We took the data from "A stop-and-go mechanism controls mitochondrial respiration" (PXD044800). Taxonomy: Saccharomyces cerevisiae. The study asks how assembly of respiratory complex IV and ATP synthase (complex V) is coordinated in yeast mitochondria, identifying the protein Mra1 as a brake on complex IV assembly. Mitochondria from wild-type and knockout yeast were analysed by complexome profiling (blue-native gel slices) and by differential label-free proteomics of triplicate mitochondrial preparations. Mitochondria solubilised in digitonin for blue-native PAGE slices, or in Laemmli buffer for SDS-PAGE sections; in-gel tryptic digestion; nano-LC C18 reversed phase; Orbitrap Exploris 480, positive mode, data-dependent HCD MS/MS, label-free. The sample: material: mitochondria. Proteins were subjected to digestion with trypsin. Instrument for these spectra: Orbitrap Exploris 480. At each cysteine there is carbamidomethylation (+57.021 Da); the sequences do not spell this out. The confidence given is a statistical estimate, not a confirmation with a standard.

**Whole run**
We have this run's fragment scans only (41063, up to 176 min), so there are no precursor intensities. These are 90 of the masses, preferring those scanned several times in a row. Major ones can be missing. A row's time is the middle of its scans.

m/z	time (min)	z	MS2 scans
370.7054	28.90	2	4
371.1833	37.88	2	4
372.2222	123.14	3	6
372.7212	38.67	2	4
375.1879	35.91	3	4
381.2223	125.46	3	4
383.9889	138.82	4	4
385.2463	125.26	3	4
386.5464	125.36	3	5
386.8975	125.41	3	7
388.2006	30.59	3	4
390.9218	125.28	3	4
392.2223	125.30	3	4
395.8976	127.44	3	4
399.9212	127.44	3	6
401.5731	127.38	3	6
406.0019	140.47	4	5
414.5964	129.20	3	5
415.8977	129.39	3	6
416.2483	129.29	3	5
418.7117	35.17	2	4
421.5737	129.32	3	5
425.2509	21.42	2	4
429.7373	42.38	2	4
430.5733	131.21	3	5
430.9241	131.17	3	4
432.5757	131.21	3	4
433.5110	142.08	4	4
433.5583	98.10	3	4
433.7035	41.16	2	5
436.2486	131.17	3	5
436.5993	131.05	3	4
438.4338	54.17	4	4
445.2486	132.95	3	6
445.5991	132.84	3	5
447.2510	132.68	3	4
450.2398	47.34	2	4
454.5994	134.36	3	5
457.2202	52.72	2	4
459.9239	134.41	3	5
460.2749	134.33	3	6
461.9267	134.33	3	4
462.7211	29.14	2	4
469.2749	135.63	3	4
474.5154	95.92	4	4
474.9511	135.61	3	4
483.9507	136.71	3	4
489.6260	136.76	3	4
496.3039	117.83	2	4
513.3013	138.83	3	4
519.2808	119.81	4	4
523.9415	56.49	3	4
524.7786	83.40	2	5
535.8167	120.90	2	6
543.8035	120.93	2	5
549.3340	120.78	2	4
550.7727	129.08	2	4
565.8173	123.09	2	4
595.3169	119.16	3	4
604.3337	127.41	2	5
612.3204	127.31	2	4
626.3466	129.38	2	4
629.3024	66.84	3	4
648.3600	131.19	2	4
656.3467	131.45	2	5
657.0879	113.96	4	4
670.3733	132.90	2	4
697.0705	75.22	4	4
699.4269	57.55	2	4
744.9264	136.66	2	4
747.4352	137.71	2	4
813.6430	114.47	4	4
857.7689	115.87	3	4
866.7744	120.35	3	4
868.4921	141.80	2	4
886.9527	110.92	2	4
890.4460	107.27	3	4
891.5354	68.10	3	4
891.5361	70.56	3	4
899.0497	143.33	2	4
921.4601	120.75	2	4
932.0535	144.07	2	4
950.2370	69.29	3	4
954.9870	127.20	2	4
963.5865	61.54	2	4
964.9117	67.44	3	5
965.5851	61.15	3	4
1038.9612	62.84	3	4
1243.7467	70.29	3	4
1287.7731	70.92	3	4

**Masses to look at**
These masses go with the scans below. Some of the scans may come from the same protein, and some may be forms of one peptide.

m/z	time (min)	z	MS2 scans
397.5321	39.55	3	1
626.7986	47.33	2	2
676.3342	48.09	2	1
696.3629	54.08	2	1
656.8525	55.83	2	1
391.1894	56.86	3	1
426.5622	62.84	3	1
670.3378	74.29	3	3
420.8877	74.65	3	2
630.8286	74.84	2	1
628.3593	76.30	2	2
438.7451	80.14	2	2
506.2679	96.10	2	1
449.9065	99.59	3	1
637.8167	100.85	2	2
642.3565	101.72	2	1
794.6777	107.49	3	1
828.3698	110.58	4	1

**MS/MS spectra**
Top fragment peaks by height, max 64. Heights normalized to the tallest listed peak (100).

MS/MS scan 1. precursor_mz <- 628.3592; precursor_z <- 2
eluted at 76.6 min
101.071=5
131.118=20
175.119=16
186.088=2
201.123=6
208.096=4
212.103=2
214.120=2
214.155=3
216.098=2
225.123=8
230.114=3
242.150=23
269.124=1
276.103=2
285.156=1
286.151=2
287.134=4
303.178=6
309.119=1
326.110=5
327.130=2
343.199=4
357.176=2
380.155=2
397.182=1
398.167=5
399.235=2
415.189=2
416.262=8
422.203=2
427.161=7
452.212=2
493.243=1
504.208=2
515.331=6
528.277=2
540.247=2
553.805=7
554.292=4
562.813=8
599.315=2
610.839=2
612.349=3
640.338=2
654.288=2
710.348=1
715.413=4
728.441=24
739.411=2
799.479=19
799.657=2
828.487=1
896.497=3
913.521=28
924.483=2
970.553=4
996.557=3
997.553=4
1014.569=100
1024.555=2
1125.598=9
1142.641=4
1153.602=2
Interpreted peaks: y1 +R = 175.119; y2 +Q = 303.178; y3 +L = 416.262; y4 +V = 515.331; y6 +VN = 728.441; y7 +A = 799.479; y8 +N = 913.521; y9 +T = 1014.569; b2 +IQ = 242.150; b3 +T = 343.199; b5 +NA = 528.277; y2-NH3 = 286.151; y3-NH3 = 399.235; y5-NH3 = 612.349; y8-NH3 = 896.497; y9-H2O = 996.557; y10-NH3 = 1125.598; y10-H2O++ = 562.813; b2-NH3 = 225.123; a2 = 214.155; internal NA = 186.088; internal QT-H2O = 212.103; internal VN = 214.120; internal TN = 216.098; internal QT = 230.114; internal TNA-H2O = 269.124; internal NAV = 285.156; internal TNA = 287.134; Imm-Q = 101.071
Putative IDs:
1. IQTNAVNVLQR - 99%
Protein: Small ribosomal subunit protein mS23 (RSM25, P40496)

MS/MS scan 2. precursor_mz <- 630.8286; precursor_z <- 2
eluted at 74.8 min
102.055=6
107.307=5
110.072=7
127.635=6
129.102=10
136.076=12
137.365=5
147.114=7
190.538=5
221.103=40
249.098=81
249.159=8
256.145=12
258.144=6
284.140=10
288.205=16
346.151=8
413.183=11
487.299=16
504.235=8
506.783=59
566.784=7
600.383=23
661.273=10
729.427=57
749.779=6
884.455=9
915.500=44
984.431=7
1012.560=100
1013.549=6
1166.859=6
Interpreted peaks: y1 +K = 147.114; y4 +SRP = 487.299; y5 +L = 600.383; y6 +E = 729.427; y7 +W = 915.500; y8 +P = 1012.560; y8++ = 506.783; b2 +[-17.0265]-QH = 249.098; b3 +P = 346.151; b5 +WE = 661.273; y1-H2O = 129.102; a2 = 221.103; internal PW-CO = 256.145; internal PW = 284.140; internal PWE = 413.183; Imm-E = 102.055; Imm-H = 110.072
Putative IDs:
1. [-17.0265]-QHPWELSRPK - 99%
Protein: Small ribosomal subunit protein mS23 (RSM25, P40496)

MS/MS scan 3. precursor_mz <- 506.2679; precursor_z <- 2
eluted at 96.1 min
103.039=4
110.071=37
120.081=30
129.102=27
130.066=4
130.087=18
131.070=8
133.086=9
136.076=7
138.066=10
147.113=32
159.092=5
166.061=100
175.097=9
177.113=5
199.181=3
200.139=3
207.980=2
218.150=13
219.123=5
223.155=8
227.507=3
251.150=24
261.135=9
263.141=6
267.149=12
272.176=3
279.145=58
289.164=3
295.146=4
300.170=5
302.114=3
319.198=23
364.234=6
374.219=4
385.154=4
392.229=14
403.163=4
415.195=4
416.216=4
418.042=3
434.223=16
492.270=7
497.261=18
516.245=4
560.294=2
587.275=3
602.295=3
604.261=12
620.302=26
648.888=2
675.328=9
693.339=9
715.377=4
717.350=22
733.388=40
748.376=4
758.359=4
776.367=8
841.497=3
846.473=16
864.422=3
Interpreted peaks: y1 +K = 147.113; y2 +A = 218.150; y3 +T = 319.198; y4 +D = 434.223; y5 +W = 620.302; y6 +I = 733.388; y7 +L = 846.473; b1 +[+27.9949]-H = 166.061; b2 +L = 279.145; b3 +I = 392.229; b5 +WD = 693.339; y1-H2O = 129.102; y1-NH3 = 130.087; y2-H2O = 200.139; y4-H2O = 416.216; y5-H2O = 602.295; y6-H2O = 715.377; b2-H2O = 261.135; b3-H2O = 374.219; b4-H2O = 560.294; b5-H2O = 675.328; b6-H2O = 776.367; a1 = 138.066; a2 = 251.150; a3 = 364.234; p-H2O++ = 497.261; internal IW-CO = 272.176; internal IW = 300.170; internal WD = 302.114; internal WDT-H2O = 385.154; internal WDT = 403.163; internal IWD = 415.195; internal IWDT = 516.245; Imm-H = 110.071; Imm-W = 159.092
Putative IDs:
1. [+27.9949]-HLIWDTAK - 90%
Protein: Succinate dehydrogenase [ubiquinone] cytochrome b subunit, mitochondrial (SDH3, P33421)

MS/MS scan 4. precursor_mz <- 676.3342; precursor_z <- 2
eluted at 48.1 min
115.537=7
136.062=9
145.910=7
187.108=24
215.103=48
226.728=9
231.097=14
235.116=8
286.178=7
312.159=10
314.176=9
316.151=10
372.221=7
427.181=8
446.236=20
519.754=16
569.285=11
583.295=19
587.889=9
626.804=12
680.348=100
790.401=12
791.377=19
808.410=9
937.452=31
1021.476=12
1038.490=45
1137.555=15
Interpreted peaks: y4 = 446.236; y5 +H = 583.295; y6 +P = 680.348; y7 +Q = 808.410; y8 +E = 937.452; y9 +T = 1038.490; y9++ = 519.754; y10 +V = 1137.555; y10++ = 569.285; y11++ +D = 626.804; b2 +VD = 215.103; b3 +V = 314.176; y7-NH3 = 791.377; y9-NH3 = 1021.476; a2 = 187.108; a3 = 286.178; internal TE = 231.097; internal DVT = 316.151
Putative IDs:
1. VDVTEQPHANNK - 99%
Protein: Small ribosomal subunit protein mS23 (RSM25, P40496)

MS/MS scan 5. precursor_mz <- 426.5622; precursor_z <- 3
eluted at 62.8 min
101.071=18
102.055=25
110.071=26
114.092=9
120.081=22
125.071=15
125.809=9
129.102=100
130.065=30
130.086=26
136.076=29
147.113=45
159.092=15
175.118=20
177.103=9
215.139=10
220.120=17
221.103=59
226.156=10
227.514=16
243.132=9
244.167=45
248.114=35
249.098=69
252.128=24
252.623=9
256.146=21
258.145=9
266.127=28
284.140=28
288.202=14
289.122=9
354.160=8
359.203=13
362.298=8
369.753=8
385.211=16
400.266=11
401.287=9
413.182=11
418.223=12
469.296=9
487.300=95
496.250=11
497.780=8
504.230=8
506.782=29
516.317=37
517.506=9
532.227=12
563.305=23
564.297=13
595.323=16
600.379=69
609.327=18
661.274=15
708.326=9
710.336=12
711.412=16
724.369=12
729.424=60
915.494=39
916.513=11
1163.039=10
Compared with scan 2, the neutral mass is about 17.02 Da heavier. The peaks in common include that scan's y1, y4, y5, y6, y7 and y8++. Shifted by that mass: scan 2's b2 to 266.127.
Interpreted peaks: y1 +K = 147.113; y2 +P = 244.167; y3 +R = 400.266; y4 +S = 487.300; y5 +L = 600.379; y6 +E = 729.424; y7 +W = 915.494; y8++ +P = 506.782; b2 +QH = 266.127; y1-H2O = 129.102; y1-NH3 = 130.086; y2-H2O = 226.156; y4-H2O = 469.296; y6-H2O = 711.412; y8-H2O++ = 497.780; b2-H2O = 248.114; b2-NH3 = 249.098; b4-NH3 = 532.227; b5-NH3 = 661.274; a1 = 101.071; internal EL-CO = 215.139; internal EL = 243.132; internal PW-CO = 256.146; internal PW = 284.140; internal PWE = 413.182; Imm-E = 102.055; Imm-H = 110.071; Imm-W = 159.092
Putative IDs:
1. QHPWELSRPK - 99%
Protein: Small ribosomal subunit protein mS23 (RSM25, P40496)

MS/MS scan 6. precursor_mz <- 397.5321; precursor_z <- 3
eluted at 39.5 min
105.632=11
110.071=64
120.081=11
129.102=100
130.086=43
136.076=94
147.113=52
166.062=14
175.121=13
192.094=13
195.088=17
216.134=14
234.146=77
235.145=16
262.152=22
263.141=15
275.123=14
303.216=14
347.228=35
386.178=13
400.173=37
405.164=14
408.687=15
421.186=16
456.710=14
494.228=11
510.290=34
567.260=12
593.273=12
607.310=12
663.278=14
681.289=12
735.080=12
Interpreted peaks: y1 +K = 147.113; y2 +S = 234.146; y3 +L = 347.228; y4 +Y = 510.290; b1 +[+27.9949]-H = 166.062; b5 = 567.260; b6 +N = 681.289; y1-H2O = 129.102; y1-NH3 = 130.086; y2-H2O = 216.134; y5-NH3 = 607.310; b5-H2O++ = 275.123; b6-H2O = 663.278; Imm-H = 110.071; Imm-Y = 136.076
Putative IDs:
1. [+27.9949]-HKDGTNYLSK - 90%
Protein: High-affinity hexose transporter HXT6 (HXT6, P39003) (or a close relative)

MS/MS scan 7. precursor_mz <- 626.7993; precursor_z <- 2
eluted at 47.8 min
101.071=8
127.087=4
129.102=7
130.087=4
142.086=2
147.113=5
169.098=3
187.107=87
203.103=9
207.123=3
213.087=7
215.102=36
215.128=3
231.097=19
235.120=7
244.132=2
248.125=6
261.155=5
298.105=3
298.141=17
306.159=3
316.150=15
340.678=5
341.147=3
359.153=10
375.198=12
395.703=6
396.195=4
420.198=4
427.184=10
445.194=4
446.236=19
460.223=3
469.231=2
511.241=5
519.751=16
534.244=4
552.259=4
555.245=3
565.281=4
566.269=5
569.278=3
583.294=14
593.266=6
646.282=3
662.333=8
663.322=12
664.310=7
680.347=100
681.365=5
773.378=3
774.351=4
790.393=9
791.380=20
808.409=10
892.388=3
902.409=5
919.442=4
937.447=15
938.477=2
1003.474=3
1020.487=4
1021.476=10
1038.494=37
Compared with scan 4, the neutral mass is about 99.07 Da lighter. Shared peaks include that scan's y4, y5, y6, y7, y8, y9 and y9++. Moved by the same mass: scan 4's b3 to 215.102 (b2 here).
Interpreted peaks: y1 +K = 147.113; y2 +N = 261.155; y3 +N = 375.198; y4 +A = 446.236; y5 +H = 583.294; y6 +P = 680.347; y6++ = 340.678; y7 +Q = 808.409; y8 +E = 937.447; y8++ = 469.231; y9 +T = 1038.494; y9++ = 519.751; b2 +DV = 215.102; b3 +T = 316.150; b4 +E = 445.194; y1-H2O = 129.102; y1-NH3 = 130.087; y2-NH3 = 244.132; y5-NH3 = 566.269; y6-NH3 = 663.322; y7-NH3 = 791.380; y7-NH3++ = 396.195; y8-H2O = 919.442; y8-H2O++ = 460.223; y9-H2O = 1020.487; y9-NH3 = 1021.476; y9-NH3++ = 511.241; b3-H2O = 298.141; b4-H2O = 427.184; b5-H2O = 555.245; a2 = 187.107; internal TE-CO = 203.103; internal PH-CO = 207.123; internal TE-H2O = 213.087; internal TE = 231.097; internal PH = 235.120; internal TEQ-H2O = 341.147; internal TEQ = 359.153; internal PHAN = 420.198; internal PHANN = 534.244; Imm-Q = 101.071
Putative IDs:
1. DVTEQPHANNK - 99%
Protein: Small ribosomal subunit protein mS23 (RSM25, P40496)

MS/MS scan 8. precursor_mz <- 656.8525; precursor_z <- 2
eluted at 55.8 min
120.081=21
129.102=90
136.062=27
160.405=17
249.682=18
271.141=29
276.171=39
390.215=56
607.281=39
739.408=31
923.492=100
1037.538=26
Interpreted peaks: y7 = 739.408; y9 +PS = 923.492; y10 +N = 1037.538; b2 +FK = 276.171; b3 +N = 390.215; y1-H2O = 129.102; internal PSN[+0.9840]GHI = 607.281; Imm-F = 120.081
Putative IDs:
1. FKNPSN[+0.9840]GHIIGK - 75%
Protein: Small ribosomal subunit protein mS23 (RSM25, P40496), if the peptide is right

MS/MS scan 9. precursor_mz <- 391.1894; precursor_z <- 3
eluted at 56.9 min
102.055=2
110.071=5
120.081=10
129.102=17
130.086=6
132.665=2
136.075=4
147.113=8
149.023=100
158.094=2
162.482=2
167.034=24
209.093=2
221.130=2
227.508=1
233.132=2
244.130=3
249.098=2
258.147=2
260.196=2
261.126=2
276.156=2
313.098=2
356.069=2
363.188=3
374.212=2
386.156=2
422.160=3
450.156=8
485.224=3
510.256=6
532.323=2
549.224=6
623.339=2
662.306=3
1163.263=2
Interpreted peaks: y1 +K = 147.113; y2 +E = 276.156; y3 +S = 363.188; y4 +F = 510.256; y5 +L = 623.339; b2 +[+27.9949]-M[+15.9949]H = 313.098; b3 +H = 450.156; b4 +V = 549.224; b5 +L = 662.306; y1-H2O = 129.102; y1-NH3 = 130.086; y2-H2O = 258.147; b2-CH4SO = 249.098; b3-CH4SO = 386.156; b4-CH4SO = 485.224; a3 = 422.160; Imm-E = 102.055; Imm-H = 110.071; Imm-F = 120.081
Putative IDs:
1. [+27.9949]-M[+15.9949]HHVLFSEK - 85%
2. [+27.9949]-MH[+15.9949]HVLFSEK - 5%
Too few site-determining ions to place the modification firmly.
Protein: MIOREX complex component 3 (MRX3, P38172)

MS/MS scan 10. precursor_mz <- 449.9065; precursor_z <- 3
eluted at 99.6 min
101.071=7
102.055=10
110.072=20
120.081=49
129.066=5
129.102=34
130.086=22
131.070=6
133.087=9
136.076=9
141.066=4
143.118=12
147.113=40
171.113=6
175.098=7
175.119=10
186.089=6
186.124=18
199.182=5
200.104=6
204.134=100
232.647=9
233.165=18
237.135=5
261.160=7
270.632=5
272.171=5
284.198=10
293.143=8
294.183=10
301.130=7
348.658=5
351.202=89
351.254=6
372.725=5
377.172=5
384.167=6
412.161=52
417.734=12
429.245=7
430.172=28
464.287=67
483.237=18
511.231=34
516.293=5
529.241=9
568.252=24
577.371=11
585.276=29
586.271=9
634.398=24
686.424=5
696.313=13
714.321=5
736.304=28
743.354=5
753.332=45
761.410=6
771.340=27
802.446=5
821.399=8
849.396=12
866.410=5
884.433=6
Interpreted peaks: y1 +K = 147.113; y2 +G = 204.134; y3 +F = 351.202; y4 +L = 464.287; y4++ = 232.647; y5 +L = 577.371; y6 +G = 634.398; b3 +EYH = 430.172; b4 +V = 529.241; b6 +GQ = 714.321; b7 +G = 771.340; b8 +L = 884.433; y1-H2O = 129.102; y1-NH3 = 130.086; y2-H2O = 186.124; y8-NH3 = 802.446; b3-H2O = 412.161; b4-H2O = 511.231; b5-H2O = 568.252; b6-H2O = 696.313; b6-H2O++ = 348.658; b7-H2O = 753.332; b7-H2O++ = 377.172; b8-H2O = 866.410; a1 = 102.055; internal GL-CO = 143.118; internal GL = 171.113; internal GQ = 186.089; internal LF-CO = 233.165; internal HV = 237.135; internal LF = 261.160; internal GLL = 284.198; internal YH = 301.130; Imm-Q = 101.071; Imm-H = 110.072; Imm-F = 120.081; Imm-Y = 136.076
Putative IDs:
1. EYHVGQGLLFGK - 99%
Protein: MIOREX complex component 3 (MRX3, P38172)

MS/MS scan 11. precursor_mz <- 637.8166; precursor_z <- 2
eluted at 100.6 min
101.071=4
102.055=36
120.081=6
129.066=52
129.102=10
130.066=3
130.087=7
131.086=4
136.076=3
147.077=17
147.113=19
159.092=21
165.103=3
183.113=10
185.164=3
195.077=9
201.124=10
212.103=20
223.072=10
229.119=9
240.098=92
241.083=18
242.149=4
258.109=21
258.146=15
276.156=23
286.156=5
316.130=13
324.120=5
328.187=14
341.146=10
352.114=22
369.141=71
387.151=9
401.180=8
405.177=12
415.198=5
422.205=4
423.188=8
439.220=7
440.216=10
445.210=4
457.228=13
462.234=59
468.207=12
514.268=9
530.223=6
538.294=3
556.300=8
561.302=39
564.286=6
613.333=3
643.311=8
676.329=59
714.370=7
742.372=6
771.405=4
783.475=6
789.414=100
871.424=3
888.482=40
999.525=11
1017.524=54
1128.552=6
Interpreted peaks: y1 +K = 147.113; y2 +E = 276.156; y3 +W = 462.234; y4 +V = 561.302; y5 +D = 676.329; y6 +L = 789.414; y7 +V = 888.482; y8 +E = 1017.524; b2 +EQ = 258.109; b3 +E = 387.151; y1-H2O = 129.102; y1-NH3 = 130.087; y2-H2O = 258.146; y3-NH3 = 445.210; y6-H2O = 771.405; y9-NH3 = 1128.552; y9-H2O++ = 564.286; b2-H2O = 240.098; b2-NH3 = 241.083; b3-H2O = 369.141; b4-H2O = 468.207; a1 = 102.055; internal EV-CO = 201.124; internal EV = 229.119; internal VW = 286.156; internal WE = 316.130; internal VLD = 328.187; internal DVW = 401.180; internal VWE = 415.198; internal EVLD = 457.228; internal LDVW = 514.268; internal DVWE = 530.223; Imm-Q = 101.071; Imm-W = 159.092
Putative IDs:
1. EQEVLDVWEK - 99%
Protein: Small ribosomal subunit protein mS23 (RSM25, P40496)

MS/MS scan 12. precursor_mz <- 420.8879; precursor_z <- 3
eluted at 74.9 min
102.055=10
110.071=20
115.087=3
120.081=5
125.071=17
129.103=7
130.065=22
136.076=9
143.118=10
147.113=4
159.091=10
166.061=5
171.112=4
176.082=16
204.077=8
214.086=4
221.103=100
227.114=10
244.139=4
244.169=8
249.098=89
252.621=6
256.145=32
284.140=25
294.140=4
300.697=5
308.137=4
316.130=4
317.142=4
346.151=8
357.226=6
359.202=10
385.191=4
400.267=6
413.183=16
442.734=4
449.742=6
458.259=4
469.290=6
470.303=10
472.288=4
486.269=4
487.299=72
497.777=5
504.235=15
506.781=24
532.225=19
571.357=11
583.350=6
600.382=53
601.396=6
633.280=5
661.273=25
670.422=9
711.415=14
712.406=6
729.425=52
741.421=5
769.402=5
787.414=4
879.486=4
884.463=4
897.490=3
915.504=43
Same neutral mass as scan 2, in a different charge state and at about the same time. Recurring here: scan 2's b3, b5, y1, y4, y5, y6, y7 and y8++.
Interpreted peaks: y1 +K = 147.113; y2 +P = 244.169; y3 +R = 400.267; y4 +S = 487.299; y5 +L = 600.382; y5++ = 300.697; y6 +E = 729.425; y7 +W = 915.504; y7++ = 458.259; y8++ +P = 506.781; b2 +[-17.0265]-QH = 249.098; b3 +P = 346.151; b4 +W = 532.225; b5 +E = 661.273; y1-H2O = 129.103; y4-H2O = 469.290; y6-H2O = 711.415; y7-H2O = 897.490; y7-NH3++ = 449.742; y8-H2O++ = 497.777; a2 = 221.103; a4 = 504.235; a5 = 633.280; internal SR = 244.139; internal PW-CO = 256.145; internal PW = 284.140; internal WE = 316.130; internal LSR = 357.226; internal PWE = 413.183; internal ELSR = 486.269; internal PWELSR = 769.402; Imm-E = 102.055; Imm-H = 110.071; Imm-W = 159.091
Putative IDs:
1. [-17.0265]-QHPWELSRPK - 99%
Protein: Small ribosomal subunit protein mS23 (RSM25, P40496)

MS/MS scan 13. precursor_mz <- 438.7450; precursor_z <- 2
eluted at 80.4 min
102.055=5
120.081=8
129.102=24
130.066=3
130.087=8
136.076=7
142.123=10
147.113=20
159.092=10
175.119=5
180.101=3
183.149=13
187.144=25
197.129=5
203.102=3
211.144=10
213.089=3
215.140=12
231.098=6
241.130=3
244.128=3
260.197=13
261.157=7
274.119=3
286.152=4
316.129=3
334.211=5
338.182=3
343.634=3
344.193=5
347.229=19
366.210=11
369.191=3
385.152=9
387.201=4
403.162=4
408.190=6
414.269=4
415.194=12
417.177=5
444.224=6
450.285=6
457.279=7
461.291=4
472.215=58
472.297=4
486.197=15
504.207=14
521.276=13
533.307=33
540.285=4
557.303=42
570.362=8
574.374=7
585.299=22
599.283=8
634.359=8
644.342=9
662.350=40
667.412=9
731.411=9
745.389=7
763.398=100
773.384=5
Interpreted peaks: y1 +K = 147.113; y2 +I = 260.197; y3 +S = 347.229; y4 +W = 533.307; y5 +E = 662.350; y6 +T = 763.398; b2 +IT = 215.140; y1-H2O = 129.102; y1-NH3 = 130.087; y5-H2O = 644.342; y6-H2O = 745.389; b2-H2O = 197.129; b5-H2O = 599.283; a2 = 187.144; internal TE-CO = 203.102; internal TE-H2O = 213.089; internal TE = 231.098; internal WS = 274.119; internal EW = 316.129; internal WSI-H2O = 369.191; internal EWS-H2O = 385.152; internal WSI = 387.201; internal EWS = 403.162; internal TEW = 417.177; internal TEWS = 504.207; Imm-E = 102.055; Imm-W = 159.092
Putative IDs:
1. ITEWSIK - 99%
Protein: Succinate dehydrogenase [ubiquinone] cytochrome b subunit, mitochondrial (SDH3, P33421)
Likely interfering peptide: REEGIPLLM[+15.9949]NK (3+), giving y2 = 261.157; b2 = 286.152; y3 = 408.190; b3 = 415.194; b4 = 472.215; y4 = 521.276; b5 = 585.299; y5 = 634.359; y6 = 731.411

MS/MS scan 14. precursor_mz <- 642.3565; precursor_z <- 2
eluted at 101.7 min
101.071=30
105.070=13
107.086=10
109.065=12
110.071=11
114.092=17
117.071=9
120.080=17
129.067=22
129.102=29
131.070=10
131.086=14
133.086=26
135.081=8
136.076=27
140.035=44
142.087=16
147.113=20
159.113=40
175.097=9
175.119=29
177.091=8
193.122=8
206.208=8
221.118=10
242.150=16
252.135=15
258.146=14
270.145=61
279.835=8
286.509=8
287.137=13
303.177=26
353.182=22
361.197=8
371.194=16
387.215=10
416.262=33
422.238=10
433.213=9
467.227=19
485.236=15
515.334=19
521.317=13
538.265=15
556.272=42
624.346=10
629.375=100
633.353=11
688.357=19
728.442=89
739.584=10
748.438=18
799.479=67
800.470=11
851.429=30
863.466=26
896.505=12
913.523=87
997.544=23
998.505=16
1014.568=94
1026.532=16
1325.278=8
Relative to scan 1, the neutral mass is about 27.99 Da heavier. Shared peaks include scan 1's y1, y2, y3, y4, y6, y7, y8 and y9. Shifted by that mass: that scan's b2 to 270.145, b3 to 371.194, b5 to 556.272.
Interpreted peaks: y1 +R = 175.119; y2 +Q = 303.177; y3 +L = 416.262; y4 +V = 515.334; y5 +N = 629.375; y6 +V = 728.442; y7 +A = 799.479; y8 +N = 913.523; y9 +T = 1014.568; b1 +[+27.9949]-I = 142.087; b2 +Q = 270.145; b3 +T = 371.194; b4 +N = 485.236; b5 +A = 556.272; y8-NH3 = 896.505; y9-NH3 = 997.544; b2-H2O = 252.135; b3-H2O = 353.182; b4-H2O = 467.227; b5-H2O = 538.265; b8-NH3 = 851.429; a1 = 114.092; a2 = 242.150; p-H2O++ = 633.353; internal TNA = 287.137; Imm-Q = 101.071
Putative IDs:
1. [+27.9949]-IQTNAVNVLQR - 90%
Protein: Small ribosomal subunit protein mS23 (RSM25, P40496)

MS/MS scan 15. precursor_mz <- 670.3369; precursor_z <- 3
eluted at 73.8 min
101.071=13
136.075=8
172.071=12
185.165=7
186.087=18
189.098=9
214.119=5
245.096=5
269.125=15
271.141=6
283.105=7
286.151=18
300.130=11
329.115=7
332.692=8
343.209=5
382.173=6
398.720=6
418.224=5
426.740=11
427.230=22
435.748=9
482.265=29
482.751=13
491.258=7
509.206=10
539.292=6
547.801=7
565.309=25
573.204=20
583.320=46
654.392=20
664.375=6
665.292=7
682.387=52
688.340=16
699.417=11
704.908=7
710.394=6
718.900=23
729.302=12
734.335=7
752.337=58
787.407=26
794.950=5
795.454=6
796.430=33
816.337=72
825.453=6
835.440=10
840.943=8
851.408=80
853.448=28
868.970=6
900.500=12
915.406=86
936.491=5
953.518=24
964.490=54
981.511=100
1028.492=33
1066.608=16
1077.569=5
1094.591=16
Interpreted peaks: -
Putative IDs: unknown

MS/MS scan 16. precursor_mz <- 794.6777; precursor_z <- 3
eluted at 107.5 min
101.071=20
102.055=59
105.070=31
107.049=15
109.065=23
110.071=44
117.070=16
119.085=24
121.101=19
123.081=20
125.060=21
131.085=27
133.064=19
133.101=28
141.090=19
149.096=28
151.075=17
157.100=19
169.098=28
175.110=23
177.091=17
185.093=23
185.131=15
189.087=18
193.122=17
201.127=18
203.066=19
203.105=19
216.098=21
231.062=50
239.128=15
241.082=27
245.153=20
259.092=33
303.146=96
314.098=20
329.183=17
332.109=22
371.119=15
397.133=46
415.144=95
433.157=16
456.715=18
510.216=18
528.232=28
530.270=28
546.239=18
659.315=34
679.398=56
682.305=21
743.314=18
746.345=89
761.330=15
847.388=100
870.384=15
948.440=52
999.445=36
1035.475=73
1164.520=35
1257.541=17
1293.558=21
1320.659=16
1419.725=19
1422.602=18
Interpreted peaks: y2 +HF = 303.146; y4 +NL = 530.270; y5 +E = 659.315; y6 +S = 746.345; y7 +T = 847.388; y8 +T = 948.440; y9 +S = 1035.475; y10 +E = 1164.520; y11 +E = 1293.558; y12 +E = 1422.602; b2 +DD = 231.062; b3 +T = 332.109; b4 +T = 433.157; b5 +L = 546.239; b7 +NT = 761.330; b3-H2O = 314.098; b4-H2O = 415.144; b5-H2O = 528.232; b7-H2O = 743.314; a2 = 203.066; internal ST = 189.087; internal NT = 216.098; internal EE-H2O = 241.082; internal EE = 259.092; internal TLN = 329.183; Imm-Q = 101.071; Imm-E = 102.055; Imm-H = 110.071
Putative IDs:
1. DDTTLNTAQEEESTTSENLHF - 99%
Protein: Small ribosomal subunit protein mS23 (RSM25, P40496)

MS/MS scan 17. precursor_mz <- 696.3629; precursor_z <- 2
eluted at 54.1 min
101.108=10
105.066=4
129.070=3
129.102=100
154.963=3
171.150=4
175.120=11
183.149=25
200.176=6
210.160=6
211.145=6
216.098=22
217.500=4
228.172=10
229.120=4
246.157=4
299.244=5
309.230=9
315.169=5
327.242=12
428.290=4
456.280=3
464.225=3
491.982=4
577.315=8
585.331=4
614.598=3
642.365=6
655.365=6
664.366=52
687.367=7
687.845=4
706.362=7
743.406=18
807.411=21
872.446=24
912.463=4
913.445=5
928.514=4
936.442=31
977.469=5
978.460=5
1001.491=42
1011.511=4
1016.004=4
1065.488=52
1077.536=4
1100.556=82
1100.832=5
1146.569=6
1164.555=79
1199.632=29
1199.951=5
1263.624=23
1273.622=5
Interpreted peaks: y1 +R = 175.120; y2 +A = 246.157; y4 +M[+15.9949]A = 464.225; y5 +L = 577.315; y6 +E = 706.362; y7 +T = 807.411; y8 +E = 936.442; y9 +E = 1065.488; y10 +V = 1164.555; y11 +V = 1263.624; b2 +KV = 228.172; b3 +V = 327.242; b4 +E = 456.280; b5 +E = 585.331; b8 +TEL = 928.514; b10 +M[+15.9949]A = 1146.569; y7-CH4SO = 743.406; y8-CH4SO = 872.446; y9-CH4SO = 1001.491; y10-CH4SO = 1100.556; y11-CH4SO = 1199.632; b2-H2O = 210.160; b2-NH3 = 211.145; b3-H2O = 309.230; a1 = 101.108; a2 = 200.176; a3 = 299.244; a4 = 428.290; p-CH4SO++ = 664.366; p-H2O++ = 687.367; p-NH3++ = 687.845; internal VE = 229.120
Putative IDs:
1. KVVEETELM[+15.9949]AAR - 99%
Protein: Small ribosomal subunit protein mS23 (RSM25, P40496)

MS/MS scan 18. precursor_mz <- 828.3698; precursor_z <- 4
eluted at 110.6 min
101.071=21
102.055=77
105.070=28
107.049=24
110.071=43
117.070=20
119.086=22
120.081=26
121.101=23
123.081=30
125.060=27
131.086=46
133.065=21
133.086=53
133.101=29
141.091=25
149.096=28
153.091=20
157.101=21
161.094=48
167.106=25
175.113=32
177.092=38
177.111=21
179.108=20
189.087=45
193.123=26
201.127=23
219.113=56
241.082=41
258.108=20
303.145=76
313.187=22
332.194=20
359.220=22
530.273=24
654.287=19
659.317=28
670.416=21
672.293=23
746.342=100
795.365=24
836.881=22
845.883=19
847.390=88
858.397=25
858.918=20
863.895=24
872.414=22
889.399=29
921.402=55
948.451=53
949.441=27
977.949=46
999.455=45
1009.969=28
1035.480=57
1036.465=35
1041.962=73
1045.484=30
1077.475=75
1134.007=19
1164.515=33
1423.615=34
Against scan 16, this peptide measures about 928.44 Da heavier. The peaks in common include that scan's y2, y4, y5, y6, y7, y8, y9 and y10.
Interpreted peaks: y2 +HF = 303.145; y4 +NL = 530.273; y5 +E = 659.317; y6 +S = 746.342; y7 +T = 847.390; y8 +T = 948.451; y9 +S = 1035.480; y10 +E = 1164.515; y20++ = 1134.007; b2 +TS = 189.087; b13-H2O++ = 672.293; b16-NH3++ = 836.881; a2 = 161.094; Imm-Q = 101.071; Imm-E = 102.055; Imm-H = 110.071; Imm-F = 120.081
Putative IDs:
1. TSNPAGSWKDDTTLNTAQEEESTTSENLHF - 90%
Protein: Small ribosomal subunit protein mS23 (RSM25, P40496)

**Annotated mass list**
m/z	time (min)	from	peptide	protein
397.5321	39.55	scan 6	[+27.9949]-HKDGTNYLSK	HXT6 (or a close relative)
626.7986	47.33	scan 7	DVTEQPHANNK	RSM25
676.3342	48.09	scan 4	VDVTEQPHANNK	RSM25
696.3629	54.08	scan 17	KVVEETELM[+15.9949]AAR	RSM25
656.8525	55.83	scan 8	FKNPSN[+0.9840]GHIIGK (uncertain)	RSM25, if the peptide is right
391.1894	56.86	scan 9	[+27.9949]-M[+15.9949]HHVLFSEK (site uncertain)	MRX3
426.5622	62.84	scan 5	QHPWELSRPK	RSM25
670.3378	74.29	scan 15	unknown	-
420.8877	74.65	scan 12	[-17.0265]-QHPWELSRPK	RSM25
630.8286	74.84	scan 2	[-17.0265]-QHPWELSRPK	RSM25
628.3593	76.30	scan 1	IQTNAVNVLQR	RSM25
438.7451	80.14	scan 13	ITEWSIK	SDH3
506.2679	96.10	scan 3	[+27.9949]-HLIWDTAK	SDH3
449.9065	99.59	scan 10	EYHVGQGLLFGK	MRX3
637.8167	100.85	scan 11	EQEVLDVWEK	RSM25
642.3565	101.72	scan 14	[+27.9949]-IQTNAVNVLQR	RSM25
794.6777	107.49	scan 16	DDTTLNTAQEEESTTSENLHF	RSM25
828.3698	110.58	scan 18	TSNPAGSWKDDTTLNTAQEEESTTSENLHF	RSM25

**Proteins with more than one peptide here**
- Scans 1, 2, 4, 5, 7, 11, 12, 14, 16, 17 and 18: 8 peptides of Small ribosomal subunit protein mS23 (RSM25, P40496). These scans cover residues 3-13, 61-72, 111-120 and 213-264 of its 264 residues. Scan 8 may belong here too.
- Scans 3 and 13: 2 peptides of Succinate dehydrogenase [ubiquinone] cytochrome b subunit, mitochondrial (SDH3, P33421). These scans cover residues 140-146 and 163-170 of its 198 residues.
- Scans 9 and 10: 2 peptides of MIOREX complex component 3 (MRX3, P38172). These scans cover residues 88-96 and 103-114 of its 270 residues.